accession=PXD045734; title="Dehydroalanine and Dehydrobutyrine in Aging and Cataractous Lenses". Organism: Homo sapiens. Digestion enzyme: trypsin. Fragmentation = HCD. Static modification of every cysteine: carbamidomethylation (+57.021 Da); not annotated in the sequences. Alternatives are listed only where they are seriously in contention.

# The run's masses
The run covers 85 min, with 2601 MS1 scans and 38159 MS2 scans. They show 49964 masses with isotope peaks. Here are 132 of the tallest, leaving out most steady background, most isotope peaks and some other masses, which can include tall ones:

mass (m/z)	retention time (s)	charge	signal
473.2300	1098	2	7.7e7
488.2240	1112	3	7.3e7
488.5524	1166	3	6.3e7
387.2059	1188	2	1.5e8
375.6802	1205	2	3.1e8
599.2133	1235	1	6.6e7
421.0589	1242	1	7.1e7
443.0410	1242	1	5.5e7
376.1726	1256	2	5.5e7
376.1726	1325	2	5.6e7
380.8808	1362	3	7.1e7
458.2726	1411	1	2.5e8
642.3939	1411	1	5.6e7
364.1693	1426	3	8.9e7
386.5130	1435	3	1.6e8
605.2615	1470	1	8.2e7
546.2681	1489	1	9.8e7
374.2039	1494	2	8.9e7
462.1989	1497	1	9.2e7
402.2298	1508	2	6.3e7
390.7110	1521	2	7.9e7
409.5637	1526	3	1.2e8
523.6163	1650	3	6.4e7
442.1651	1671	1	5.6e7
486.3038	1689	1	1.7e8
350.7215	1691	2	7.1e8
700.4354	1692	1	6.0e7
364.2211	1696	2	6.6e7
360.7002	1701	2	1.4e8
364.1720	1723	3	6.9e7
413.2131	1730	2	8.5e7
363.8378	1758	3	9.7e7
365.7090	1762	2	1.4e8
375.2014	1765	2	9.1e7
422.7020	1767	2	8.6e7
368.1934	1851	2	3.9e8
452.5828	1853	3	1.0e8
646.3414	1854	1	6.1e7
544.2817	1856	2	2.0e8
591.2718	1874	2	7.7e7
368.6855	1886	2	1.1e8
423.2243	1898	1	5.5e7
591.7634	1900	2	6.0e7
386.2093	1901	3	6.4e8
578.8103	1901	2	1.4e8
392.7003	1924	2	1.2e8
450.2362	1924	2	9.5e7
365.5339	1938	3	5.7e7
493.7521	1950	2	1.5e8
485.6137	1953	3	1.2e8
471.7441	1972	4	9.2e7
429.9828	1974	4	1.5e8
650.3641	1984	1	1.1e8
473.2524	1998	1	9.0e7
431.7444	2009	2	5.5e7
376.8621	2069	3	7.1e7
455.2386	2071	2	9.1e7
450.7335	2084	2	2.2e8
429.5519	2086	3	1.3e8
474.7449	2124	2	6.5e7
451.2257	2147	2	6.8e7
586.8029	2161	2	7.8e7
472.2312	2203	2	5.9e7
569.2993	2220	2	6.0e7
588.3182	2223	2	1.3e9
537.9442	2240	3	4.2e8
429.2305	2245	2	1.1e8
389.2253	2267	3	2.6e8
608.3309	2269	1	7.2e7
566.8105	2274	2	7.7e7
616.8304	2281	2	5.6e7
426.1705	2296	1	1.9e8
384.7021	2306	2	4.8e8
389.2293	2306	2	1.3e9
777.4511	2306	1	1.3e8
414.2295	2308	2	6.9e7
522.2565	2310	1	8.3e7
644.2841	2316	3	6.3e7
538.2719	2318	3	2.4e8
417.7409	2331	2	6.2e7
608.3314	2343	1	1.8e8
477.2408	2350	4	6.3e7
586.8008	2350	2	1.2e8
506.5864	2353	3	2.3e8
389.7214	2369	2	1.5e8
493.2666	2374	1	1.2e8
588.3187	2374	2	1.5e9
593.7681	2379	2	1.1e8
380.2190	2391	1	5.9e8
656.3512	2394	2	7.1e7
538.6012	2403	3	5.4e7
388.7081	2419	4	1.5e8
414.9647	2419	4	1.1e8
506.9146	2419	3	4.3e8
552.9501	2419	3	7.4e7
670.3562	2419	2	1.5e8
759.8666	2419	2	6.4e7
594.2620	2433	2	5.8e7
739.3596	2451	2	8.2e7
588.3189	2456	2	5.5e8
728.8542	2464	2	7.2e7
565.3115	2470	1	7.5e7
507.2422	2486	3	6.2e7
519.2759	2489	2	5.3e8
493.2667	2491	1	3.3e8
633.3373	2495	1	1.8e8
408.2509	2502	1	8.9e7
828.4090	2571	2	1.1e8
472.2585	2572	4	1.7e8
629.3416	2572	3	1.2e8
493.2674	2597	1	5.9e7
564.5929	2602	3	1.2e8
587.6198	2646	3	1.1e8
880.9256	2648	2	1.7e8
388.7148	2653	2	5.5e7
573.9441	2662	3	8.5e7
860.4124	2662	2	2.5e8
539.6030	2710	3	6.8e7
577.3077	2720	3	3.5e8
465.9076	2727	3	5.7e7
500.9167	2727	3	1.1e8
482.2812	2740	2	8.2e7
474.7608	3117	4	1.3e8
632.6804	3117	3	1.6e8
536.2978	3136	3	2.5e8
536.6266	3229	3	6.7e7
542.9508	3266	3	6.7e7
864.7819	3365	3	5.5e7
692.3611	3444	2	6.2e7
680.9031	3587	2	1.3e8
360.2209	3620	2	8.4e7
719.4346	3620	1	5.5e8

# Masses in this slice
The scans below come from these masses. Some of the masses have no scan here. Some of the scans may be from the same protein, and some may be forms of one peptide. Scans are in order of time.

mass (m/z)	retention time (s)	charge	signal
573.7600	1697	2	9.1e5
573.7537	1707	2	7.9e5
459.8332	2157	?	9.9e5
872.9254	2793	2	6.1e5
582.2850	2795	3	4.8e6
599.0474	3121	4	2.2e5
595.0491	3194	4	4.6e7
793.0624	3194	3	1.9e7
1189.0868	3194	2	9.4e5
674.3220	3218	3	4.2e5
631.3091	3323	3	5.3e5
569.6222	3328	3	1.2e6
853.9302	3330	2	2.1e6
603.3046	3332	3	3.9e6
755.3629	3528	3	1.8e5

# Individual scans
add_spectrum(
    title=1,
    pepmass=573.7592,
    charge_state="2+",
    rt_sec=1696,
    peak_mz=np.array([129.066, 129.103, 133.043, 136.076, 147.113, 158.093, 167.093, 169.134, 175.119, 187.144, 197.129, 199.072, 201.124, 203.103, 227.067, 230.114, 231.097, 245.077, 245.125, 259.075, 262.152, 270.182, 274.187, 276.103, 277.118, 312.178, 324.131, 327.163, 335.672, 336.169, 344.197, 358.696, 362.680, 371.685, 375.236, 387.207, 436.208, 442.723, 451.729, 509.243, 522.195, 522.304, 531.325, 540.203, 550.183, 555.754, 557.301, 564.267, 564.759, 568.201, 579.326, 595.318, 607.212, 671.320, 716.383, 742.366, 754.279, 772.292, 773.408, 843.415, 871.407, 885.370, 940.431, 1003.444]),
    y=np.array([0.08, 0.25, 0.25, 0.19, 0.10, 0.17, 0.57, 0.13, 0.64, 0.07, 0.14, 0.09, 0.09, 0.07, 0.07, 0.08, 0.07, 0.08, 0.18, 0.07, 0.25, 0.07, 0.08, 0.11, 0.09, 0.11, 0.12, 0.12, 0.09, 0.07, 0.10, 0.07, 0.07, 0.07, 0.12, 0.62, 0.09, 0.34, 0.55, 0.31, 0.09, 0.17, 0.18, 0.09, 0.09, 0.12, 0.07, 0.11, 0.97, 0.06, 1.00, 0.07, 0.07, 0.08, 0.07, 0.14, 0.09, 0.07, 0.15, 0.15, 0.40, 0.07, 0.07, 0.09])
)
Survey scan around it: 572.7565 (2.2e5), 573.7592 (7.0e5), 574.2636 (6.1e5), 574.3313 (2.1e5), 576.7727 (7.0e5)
Peak identities: nothing assigned
Top hit: unidentified

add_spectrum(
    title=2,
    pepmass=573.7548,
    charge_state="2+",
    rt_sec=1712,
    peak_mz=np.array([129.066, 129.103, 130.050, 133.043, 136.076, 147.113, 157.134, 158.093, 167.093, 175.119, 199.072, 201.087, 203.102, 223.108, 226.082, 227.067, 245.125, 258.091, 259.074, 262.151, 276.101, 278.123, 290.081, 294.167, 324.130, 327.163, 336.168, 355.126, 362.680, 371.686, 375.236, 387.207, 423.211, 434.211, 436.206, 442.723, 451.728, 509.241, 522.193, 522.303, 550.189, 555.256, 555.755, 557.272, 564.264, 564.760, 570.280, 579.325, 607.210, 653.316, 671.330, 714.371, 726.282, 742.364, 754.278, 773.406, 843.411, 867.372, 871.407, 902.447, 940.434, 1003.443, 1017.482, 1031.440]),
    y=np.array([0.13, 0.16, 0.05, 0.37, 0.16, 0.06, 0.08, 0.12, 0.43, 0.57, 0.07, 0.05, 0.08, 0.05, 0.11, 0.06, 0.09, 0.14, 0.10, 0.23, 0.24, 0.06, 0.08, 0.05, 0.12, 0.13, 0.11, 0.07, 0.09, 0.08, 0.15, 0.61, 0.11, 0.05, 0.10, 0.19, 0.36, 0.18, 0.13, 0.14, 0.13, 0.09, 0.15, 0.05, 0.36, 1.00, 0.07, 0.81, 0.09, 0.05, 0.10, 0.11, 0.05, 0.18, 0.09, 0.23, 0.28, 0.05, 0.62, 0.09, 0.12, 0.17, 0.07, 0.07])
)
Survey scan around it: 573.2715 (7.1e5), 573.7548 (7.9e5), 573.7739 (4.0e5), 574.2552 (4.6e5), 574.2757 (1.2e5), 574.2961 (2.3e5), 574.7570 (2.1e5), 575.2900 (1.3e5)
Peak identities: y2 276.101 | b2 294.167 | b3 423.211 | b4 570.280 | b5 671.330 | b5(2+) 336.168 | b6 742.364 | b6(2+) 371.686 | b7 871.407 | b7(2+) 436.206 | b8 1031.440 | y2-H2O 258.091 | b5-H2O 653.316 | b5-H2O(2+) 327.163 | b6-H2O(2+) 362.680 | a6 714.371 | a7 843.411 | a8 1003.443 | immonium C(cam) 133.043
Top hit: RHEFTAECP
Chance of being right: 99%

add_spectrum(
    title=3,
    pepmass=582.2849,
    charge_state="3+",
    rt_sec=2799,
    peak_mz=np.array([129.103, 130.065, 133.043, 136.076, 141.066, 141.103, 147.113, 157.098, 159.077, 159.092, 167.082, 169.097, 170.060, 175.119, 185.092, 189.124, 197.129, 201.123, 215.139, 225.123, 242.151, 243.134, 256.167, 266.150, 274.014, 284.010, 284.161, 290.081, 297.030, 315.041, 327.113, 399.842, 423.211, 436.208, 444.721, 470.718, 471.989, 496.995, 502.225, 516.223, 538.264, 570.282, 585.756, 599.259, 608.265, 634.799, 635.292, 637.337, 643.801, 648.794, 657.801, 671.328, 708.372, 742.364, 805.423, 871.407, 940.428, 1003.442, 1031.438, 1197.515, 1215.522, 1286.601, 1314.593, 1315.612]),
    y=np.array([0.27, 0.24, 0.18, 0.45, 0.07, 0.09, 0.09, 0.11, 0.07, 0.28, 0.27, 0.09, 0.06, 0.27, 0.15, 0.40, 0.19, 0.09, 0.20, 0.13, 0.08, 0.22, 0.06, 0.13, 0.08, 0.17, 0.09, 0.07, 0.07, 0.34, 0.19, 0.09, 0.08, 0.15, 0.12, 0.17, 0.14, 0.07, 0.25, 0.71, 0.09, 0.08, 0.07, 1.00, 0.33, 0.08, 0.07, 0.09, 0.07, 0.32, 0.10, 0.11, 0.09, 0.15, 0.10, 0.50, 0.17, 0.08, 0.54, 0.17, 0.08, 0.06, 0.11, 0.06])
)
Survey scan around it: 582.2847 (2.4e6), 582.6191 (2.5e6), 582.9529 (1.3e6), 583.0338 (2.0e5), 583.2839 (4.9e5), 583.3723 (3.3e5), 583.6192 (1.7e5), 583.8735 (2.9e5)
Against scan 2, the neutral mass is about 598.34 Da heavier. Recurring here: that scan's b3, b4, b5, b6, b7, b7(2+) and b8.
Peak identities: y2 189.124 | b3 423.211 | b4 570.282 | b5 671.328 | b6 742.364 | b7 871.407 | b7(2+) 436.208 | b8 1031.438 | b8(2+) 516.223 | b10 1215.522 | b10(2+) 608.265 | b11 1314.593 | b11(2+) 657.801 | b10-H2O 1197.515 | b10-H2O(2+) 599.259 | b11-H2O(2+) 648.794 | a8 1003.442 | a11 1286.601 | internal PS-CO 157.098 | internal PS-H2O 167.082 | internal PS 185.092 | internal LE-CO 215.139 | internal LE-H2O 225.123 | internal LE 243.134 | internal PSV-H2O 266.150 | internal PSV 284.161 | internal EC 290.081 | immonium C(cam) 133.043
Top hit: RHEFTAECPSVLELG
Chance of being right: 99%

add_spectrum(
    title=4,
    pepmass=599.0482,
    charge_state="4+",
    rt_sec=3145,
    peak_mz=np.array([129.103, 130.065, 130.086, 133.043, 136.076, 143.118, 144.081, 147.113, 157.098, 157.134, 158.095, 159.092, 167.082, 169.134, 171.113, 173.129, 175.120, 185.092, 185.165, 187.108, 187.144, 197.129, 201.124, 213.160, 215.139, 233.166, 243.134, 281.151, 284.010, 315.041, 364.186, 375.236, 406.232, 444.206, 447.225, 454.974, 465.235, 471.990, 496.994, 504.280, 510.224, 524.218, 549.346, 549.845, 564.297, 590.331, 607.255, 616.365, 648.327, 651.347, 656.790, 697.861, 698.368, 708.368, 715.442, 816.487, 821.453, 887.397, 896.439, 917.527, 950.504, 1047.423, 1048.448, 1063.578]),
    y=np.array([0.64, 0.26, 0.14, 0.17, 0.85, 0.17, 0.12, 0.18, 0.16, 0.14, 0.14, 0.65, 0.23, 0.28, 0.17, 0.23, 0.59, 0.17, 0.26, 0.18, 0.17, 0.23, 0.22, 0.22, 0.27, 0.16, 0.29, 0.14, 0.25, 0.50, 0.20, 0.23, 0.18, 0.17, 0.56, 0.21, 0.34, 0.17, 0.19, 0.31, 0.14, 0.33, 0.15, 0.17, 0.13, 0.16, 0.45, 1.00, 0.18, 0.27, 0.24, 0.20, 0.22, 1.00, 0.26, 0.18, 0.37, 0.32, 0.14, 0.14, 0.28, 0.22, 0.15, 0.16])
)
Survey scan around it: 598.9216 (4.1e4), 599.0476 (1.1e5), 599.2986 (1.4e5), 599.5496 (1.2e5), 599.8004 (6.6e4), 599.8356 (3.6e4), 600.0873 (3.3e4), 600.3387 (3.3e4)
Peak identities: y1 175.120 | y3 375.236 | y4 504.280 | y5 651.347 | y6 708.368 | y7 821.453 | y8 950.504 | y9 1063.578 | b7 887.397 | b7(2+) 444.206 | b8 1047.423 | b8(2+) 524.218 | y1-NH3 158.095 | b10-H2O(2+) 607.255 | b11-H2O(2+) 656.790 | internal ELGF 447.225 | immonium C(cam) 133.043
Top hit: RH(ox)EFTAECPSVLELGFETVR
Chance of being right: 65%

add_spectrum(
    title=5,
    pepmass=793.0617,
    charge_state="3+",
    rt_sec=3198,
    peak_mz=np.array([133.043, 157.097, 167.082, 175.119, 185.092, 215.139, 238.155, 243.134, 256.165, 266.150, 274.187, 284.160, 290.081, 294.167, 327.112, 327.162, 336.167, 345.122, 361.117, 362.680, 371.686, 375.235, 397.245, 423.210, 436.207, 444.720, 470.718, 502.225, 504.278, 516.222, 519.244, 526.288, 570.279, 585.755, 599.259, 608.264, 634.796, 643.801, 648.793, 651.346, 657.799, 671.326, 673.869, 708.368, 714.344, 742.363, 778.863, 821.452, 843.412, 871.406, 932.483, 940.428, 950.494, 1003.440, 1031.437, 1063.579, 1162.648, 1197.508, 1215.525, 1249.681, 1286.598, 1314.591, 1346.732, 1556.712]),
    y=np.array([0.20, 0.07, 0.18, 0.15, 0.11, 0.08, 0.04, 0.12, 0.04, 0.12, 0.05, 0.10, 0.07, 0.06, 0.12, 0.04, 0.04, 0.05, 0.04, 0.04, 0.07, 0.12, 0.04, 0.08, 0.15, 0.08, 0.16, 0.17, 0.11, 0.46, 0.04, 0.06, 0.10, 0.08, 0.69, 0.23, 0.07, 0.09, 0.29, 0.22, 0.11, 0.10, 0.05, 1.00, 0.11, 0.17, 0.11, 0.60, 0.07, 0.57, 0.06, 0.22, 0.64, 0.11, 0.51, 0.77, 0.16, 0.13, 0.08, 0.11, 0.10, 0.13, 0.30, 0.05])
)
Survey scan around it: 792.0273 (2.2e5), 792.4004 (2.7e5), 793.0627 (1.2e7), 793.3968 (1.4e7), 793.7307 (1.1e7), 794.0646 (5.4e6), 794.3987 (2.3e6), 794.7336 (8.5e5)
Compared with scan 3, the neutral mass is about 632.33 Da heavier. Shared peaks include scan 3's b7, b7(2+), b8, b8(2+), b10, b10(2+), b11 and b11(2+). Shifted by that mass: scan 3's y2 to 821.452 (y7 here).
Peak identities: y1 175.119 | y2 274.187 | y3 375.235 | y4 504.278 | y5 651.346 | y6 708.368 | y7 821.452 | y8 950.494 | y9 1063.579 | y10 1162.648 | y11 1249.681 | y12 1346.732 | y12(2+) 673.869 | b2 294.167 | b3 423.210 | b4 570.279 | b5 671.326 | b5(2+) 336.167 | b6 742.363 | b6(2+) 371.686 | b7 871.406 | b7(2+) 436.207 | b8 1031.437 | b8(2+) 516.222 | b10 1215.525 | b10(2+) 608.264 | b11 1314.591 | b11(2+) 657.799 | b12(2+) 714.344 | b13 1556.712 | b13(2+) 778.863 | y8-H2O 932.483 | b5-H2O(2+) 327.162 | b6-H2O(2+) 362.680 | b10-H2O 1197.508 | b10-H2O(2+) 599.259 | b11-H2O(2+) 648.793 | a7 843.412 | a8 1003.440 | a11 1286.598 | internal PS-CO 157.097 | internal PS-H2O 167.082 | internal PS 185.092 | internal LE-CO 215.139 | internal LE 243.134 | internal PSV-H2O 266.150 | internal PSV 284.160 | internal EC 290.081 | internal CPS-H2O 327.112 | internal CPS 345.122 | internal AEC 361.117 | internal PSVL 397.245 | internal PSVLE 526.288 | immonium C(cam) 133.043
Top hit: RHEFTAECPSVLELGFETVR
Chance of being right: 99%

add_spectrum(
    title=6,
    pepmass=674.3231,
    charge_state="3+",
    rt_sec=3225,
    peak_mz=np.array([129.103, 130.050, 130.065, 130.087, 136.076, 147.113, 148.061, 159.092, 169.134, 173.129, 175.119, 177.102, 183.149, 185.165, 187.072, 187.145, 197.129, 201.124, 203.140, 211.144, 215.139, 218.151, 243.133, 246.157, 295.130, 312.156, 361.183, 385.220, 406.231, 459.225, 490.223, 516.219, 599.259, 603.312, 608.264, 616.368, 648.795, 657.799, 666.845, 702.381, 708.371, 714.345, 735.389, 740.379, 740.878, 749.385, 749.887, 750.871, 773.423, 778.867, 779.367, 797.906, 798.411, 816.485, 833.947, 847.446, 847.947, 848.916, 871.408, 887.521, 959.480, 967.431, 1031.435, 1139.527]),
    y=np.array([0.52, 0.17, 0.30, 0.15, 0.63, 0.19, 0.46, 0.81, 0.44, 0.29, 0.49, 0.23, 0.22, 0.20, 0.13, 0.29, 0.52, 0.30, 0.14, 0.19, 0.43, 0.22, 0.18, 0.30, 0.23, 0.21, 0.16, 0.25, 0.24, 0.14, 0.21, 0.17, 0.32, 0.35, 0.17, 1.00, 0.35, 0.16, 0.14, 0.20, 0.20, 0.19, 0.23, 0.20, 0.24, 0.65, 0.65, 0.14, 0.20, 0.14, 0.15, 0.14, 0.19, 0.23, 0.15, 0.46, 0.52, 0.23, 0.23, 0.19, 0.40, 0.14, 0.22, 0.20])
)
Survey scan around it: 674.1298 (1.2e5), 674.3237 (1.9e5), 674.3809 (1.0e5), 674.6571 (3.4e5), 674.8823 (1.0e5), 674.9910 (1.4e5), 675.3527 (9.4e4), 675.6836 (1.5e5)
Against scan 3, this peptide measures about 276.11 Da heavier. The peaks in common include that scan's b7, b8, b8(2+), b10(2+) and b11(2+).
Peak identities: y1 148.061 | y2 295.130 | b7 871.408 | b8 1031.435 | b8(2+) 516.219 | b10(2+) 608.264 | b11(2+) 657.799 | b12(2+) 714.345 | b13(2+) 778.867 | y1-H2O 130.050 | b10-H2O(2+) 599.259 | b11-H2O(2+) 648.795 | b13(2+) M+1 779.367
Top hit: RHEFTAECPSVLELGFE
Chance of being right: 99%

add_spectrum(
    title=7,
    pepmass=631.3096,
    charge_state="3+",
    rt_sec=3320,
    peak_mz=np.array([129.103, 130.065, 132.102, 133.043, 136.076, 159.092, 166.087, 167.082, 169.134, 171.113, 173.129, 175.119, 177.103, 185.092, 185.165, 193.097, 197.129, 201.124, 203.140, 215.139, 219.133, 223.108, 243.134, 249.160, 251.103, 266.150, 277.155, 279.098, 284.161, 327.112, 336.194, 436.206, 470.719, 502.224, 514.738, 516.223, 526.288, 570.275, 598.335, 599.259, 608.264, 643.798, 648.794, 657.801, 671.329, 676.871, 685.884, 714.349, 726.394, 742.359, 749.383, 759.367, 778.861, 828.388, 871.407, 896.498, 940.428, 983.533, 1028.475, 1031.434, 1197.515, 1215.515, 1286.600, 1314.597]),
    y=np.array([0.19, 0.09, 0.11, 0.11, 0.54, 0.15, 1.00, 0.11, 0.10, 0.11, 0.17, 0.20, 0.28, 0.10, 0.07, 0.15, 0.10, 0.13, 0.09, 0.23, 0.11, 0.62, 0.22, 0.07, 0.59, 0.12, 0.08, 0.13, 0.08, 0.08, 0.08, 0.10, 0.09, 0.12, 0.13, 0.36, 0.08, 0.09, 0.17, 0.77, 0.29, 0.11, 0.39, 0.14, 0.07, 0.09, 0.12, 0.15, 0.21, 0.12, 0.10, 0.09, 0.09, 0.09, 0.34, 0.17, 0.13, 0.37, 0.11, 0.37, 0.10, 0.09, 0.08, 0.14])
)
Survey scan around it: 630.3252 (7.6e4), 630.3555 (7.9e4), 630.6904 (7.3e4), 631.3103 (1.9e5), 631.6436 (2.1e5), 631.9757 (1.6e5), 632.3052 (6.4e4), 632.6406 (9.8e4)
Relative to scan 6, the neutral mass is about 129.04 Da lighter. The peaks in common include that scan's b7, b8, b8(2+), b10(2+), b11(2+), b12(2+) and b13(2+). Moved by the same mass: scan 6's y2 to 166.087 (y1 here).
Peak identities: y1 166.087 | y2 223.108 | y3 336.194 | b4 570.275 | b5 671.329 | b6 742.359 | b7 871.407 | b7(2+) 436.206 | b8 1031.434 | b8(2+) 516.223 | b10 1215.515 | b10(2+) 608.264 | b11 1314.597 | b11(2+) 657.801 | b12(2+) 714.349 | b13(2+) 778.861 | b10-H2O 1197.515 | b10-H2O(2+) 599.259 | b11-H2O(2+) 648.794 | a11 1286.600 | internal PS-H2O 167.082 | internal LG 171.113 | internal PS 185.092 | internal LE-CO 215.139 | internal LE 243.134 | internal PSV-H2O 266.150 | internal PSV 284.161 | internal PSVLE 526.288 | immonium C(cam) 133.043
Top hit: RHEFTAECPSVLELGF
Chance of being right: 99%

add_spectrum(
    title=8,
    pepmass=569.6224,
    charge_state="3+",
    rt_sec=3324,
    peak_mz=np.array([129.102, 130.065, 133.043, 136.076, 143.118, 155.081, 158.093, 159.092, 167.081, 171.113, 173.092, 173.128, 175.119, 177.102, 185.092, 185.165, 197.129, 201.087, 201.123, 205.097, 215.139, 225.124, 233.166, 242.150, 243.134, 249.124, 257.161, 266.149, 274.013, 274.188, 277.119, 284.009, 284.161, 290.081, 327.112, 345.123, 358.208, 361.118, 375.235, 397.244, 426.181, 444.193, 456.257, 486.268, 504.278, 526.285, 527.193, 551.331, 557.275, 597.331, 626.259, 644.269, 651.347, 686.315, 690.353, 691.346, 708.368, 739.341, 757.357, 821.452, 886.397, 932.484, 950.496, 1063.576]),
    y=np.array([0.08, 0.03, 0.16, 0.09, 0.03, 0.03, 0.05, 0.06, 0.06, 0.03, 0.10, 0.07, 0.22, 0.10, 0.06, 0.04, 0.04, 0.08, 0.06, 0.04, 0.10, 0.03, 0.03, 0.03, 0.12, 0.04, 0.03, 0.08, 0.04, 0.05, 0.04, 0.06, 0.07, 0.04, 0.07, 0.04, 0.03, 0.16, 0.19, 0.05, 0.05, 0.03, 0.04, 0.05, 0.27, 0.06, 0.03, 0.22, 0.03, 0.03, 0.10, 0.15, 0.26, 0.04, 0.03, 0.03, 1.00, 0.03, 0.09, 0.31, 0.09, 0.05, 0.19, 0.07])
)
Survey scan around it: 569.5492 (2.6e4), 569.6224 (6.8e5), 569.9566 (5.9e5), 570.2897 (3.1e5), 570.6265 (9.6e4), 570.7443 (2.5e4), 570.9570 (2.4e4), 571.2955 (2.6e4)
Relative to scan 5, this peptide measures about 670.32 Da lighter. Shared peaks include that scan's y2, y3, y4, y5, y6, y7, y8 and y9. Shifted by that mass: scan 5's b7 to 201.087 (b2 here), b8 to 361.118 (b3 here), b11 to 644.269 (b6 here), b13 to 886.397 (b8 here).
Peak identities: y1 175.119 | y2 274.188 | y3 375.235 | y4 504.278 | y5 651.347 | y6 708.368 | y7 821.452 | y8 950.496 | y9 1063.576 | b2 201.087 | b3 361.118 | b6 644.269 | b7 757.357 | b8 886.397 | y1-NH3 158.093 | y2-NH3 257.161 | y3-NH3 358.208 | y4-H2O 486.268 | y6-H2O 690.353 | y6-NH3 691.346 | y8-H2O 932.484 | b5-H2O 527.193 | b6-H2O 626.259 | b7-H2O 739.341 | a2 173.092 | internal LG-CO 143.118 | internal PS-H2O 167.081 | internal LG 171.113 | internal TV-CO 173.128 | internal GF-CO 177.102 | internal PS 185.092 | internal TV 201.123 | internal GF 205.097 | internal LE-CO 215.139 | internal LE-H2O 225.124 | internal LE 243.134 | internal FE-CO 249.124 | internal PSV-H2O 266.149 | internal FE 277.119 | internal PSV 284.161 | internal EC 290.081 | internal CPS-H2O 327.112 | internal CPS 345.123 | internal PSVL 397.244 | internal CPSV 444.193 | internal PSVLE 526.285 | immonium C(cam) 133.043
Top hit: AECPSVLELGFETVR
Chance of being right: 99%

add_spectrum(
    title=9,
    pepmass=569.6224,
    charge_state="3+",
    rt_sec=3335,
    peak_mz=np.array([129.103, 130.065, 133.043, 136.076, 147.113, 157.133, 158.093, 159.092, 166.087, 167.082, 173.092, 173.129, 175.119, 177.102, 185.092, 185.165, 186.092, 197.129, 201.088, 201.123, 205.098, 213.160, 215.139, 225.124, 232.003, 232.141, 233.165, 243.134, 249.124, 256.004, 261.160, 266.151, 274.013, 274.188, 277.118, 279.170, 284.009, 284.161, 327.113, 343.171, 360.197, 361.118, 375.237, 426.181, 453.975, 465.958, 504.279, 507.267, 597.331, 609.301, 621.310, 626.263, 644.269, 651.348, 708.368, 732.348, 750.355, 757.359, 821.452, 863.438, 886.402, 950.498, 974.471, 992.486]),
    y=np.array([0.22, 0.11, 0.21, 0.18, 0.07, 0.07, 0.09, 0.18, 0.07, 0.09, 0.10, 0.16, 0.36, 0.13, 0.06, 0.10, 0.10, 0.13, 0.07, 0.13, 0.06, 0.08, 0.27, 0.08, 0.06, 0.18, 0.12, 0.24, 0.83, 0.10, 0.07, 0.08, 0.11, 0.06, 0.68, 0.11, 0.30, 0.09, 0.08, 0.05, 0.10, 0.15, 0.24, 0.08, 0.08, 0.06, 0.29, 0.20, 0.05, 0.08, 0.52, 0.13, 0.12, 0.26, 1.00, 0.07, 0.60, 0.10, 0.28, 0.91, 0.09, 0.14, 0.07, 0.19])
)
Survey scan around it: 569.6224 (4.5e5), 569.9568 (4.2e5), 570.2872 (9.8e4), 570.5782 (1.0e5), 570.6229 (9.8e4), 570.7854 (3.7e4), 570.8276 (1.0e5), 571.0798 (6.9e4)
The same precursor as scan 8 and at about the same time. The peaks in common include scan 8's y1, y2, y3, y4, y5, y6, y7 and y8.
Peak identities: y1 175.119 | y2 274.188 | y3 375.237 | y4 504.279 | y5 651.348 | y6 708.368 | y7 821.452 | y8 950.498 | b2 201.088 | b3 361.118 | b6 644.269 | b7 757.359 | b8 886.402 | y1-NH3 158.093 | b6-H2O 626.263 | a2 173.092 | internal PSV-H2O 266.151 | internal PSV 284.161 | immonium C(cam) 133.043
Top hit: AECPSVLELGFETVR
Chance of being right: 99%

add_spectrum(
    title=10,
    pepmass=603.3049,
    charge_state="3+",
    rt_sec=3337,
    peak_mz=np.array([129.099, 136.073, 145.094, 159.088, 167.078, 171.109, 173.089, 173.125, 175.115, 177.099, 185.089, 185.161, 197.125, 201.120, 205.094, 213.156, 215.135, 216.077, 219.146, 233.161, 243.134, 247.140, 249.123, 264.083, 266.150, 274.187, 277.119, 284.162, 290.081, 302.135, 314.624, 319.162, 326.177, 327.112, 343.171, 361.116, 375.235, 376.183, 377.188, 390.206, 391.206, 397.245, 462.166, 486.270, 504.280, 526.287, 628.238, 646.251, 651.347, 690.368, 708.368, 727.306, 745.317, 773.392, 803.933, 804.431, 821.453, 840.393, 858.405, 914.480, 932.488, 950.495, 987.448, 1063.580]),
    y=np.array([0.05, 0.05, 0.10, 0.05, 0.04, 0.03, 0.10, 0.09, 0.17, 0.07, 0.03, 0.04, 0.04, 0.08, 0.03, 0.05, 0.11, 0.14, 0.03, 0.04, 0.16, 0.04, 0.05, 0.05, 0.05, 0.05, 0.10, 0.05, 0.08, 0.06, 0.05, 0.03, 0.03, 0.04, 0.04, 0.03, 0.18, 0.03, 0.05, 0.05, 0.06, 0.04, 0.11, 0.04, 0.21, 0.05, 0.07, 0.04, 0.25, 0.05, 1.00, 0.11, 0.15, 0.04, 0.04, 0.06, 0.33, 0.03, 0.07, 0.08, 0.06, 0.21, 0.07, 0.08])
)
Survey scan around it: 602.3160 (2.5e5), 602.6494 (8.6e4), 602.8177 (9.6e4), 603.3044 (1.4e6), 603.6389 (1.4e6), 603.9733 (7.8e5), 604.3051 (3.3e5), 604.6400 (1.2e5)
Compared with scan 8, the neutral mass is about 101.05 Da heavier. Recurring here: that scan's y2, y3, y4, y5, y6, y7, y8 and y9. Shifted by that mass: that scan's b2 to 302.135 (b3 here), b3 to 462.166 (b4 here), b6 to 745.317 (b7 here), b7 to 858.405 (b8 here), b8 to 987.448 (b9 here).
Peak identities: y2 274.187 | y3 375.235 | y4 504.280 | y5 651.347 | y5(2+) 326.177 | y6 708.368 | y7 821.453 | y8 950.495 | y9 1063.580 | b3 302.135 | b4 462.166 | b6 646.251 | b7 745.317 | b8 858.405 | b9 987.448 | y4-H2O 486.270 | y7-NH3 804.431 | y8-H2O 932.488 | b6-H2O 628.238 | b7-H2O 727.306 | b8-H2O 840.393 | internal LE 243.134 | internal FE-CO 249.123 | internal PSV-H2O 266.150 | internal FE 277.119 | internal PSV 284.162 | internal EC 290.081 | internal AEC 361.116 | internal PSVL 397.245 | internal PSVLE 526.287
Top hit: TAECPSVLELGFETVR
Chance of being right: 99%

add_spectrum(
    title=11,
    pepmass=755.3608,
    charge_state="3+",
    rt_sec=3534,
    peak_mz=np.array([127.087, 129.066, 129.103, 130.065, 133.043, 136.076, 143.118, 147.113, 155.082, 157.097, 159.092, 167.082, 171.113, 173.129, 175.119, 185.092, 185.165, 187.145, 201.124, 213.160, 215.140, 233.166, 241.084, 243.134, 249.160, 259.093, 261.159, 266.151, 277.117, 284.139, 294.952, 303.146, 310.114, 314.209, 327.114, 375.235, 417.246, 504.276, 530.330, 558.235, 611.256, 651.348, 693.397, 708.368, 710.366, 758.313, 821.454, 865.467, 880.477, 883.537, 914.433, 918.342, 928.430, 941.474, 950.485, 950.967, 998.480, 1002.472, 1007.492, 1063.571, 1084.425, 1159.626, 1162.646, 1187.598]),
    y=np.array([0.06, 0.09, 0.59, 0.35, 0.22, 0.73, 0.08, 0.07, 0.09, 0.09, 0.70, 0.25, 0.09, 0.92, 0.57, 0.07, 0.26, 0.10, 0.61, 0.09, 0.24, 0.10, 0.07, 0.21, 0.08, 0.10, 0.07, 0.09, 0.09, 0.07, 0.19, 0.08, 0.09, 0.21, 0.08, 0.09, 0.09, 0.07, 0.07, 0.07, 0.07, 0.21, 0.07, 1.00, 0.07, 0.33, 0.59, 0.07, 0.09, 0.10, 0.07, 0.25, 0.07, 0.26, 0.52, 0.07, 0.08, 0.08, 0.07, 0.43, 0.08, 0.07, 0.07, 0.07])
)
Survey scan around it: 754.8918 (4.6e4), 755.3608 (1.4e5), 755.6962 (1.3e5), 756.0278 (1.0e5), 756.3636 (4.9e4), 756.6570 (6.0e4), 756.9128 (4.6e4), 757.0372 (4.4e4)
Against scan 5, the neutral mass is about 113.10 Da lighter. The peaks in common include that scan's y3, y4, y5, y6, y7, y8, y9 and y10. Shifted by that mass: scan 5's b3 to 310.114 (b2 here), b5 to 558.235 (b4 here), b7 to 758.313 (b6 here), b8 to 918.342 (b7 here).
Peak identities: y1 175.119 | y3 375.235 | y4 504.276 | y5 651.348 | y6 708.368 | y7 821.454 | y8 950.485 | y9 1063.571 | y10 1162.646 | b2 310.114 | b4 558.235 | b6 758.313 | b7 918.342 | b5-H2O 611.256 | b9-H2O 1084.425 | immonium C(cam) 133.043
Top hit: (carb)-HEFTAECPSVLELGFETVR
Chance of being right: 80%

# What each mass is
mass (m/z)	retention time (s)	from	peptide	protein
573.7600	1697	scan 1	unlabelled	-
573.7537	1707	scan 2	RHEFTAECP	CRYBA4
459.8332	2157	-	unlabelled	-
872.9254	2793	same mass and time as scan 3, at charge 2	RHEFTAECPSVLELG	CRYBA4
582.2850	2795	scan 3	RHEFTAECPSVLELG	CRYBA4
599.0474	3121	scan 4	RH(ox)EFTAECPSVLELGFETVR (uncertain)	CRYBA4, if the peptide is right
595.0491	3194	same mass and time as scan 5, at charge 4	RHEFTAECPSVLELGFETVR	CRYBA4
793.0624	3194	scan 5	RHEFTAECPSVLELGFETVR	CRYBA4
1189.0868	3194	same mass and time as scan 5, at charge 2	RHEFTAECPSVLELGFETVR	CRYBA4
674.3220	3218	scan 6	RHEFTAECPSVLELGFE	CRYBA4
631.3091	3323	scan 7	RHEFTAECPSVLELGF	CRYBA4
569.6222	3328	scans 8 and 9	AECPSVLELGFETVR	CRYBA4
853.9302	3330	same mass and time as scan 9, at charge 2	AECPSVLELGFETVR	CRYBA4
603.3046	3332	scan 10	TAECPSVLELGFETVR	CRYBA4
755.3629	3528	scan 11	(carb)-HEFTAECPSVLELGFETVR (uncertain)	CRYBA4, if the peptide is right

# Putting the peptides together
- Scans 2, 3, 5, 6, 7, 8, 9 and 10: 7 peptides of Beta-crystallin A4 (CRYBA4, P53673). These scans cover residues 26-45 of its 196 residues. Scans 4 and 11 may belong here too.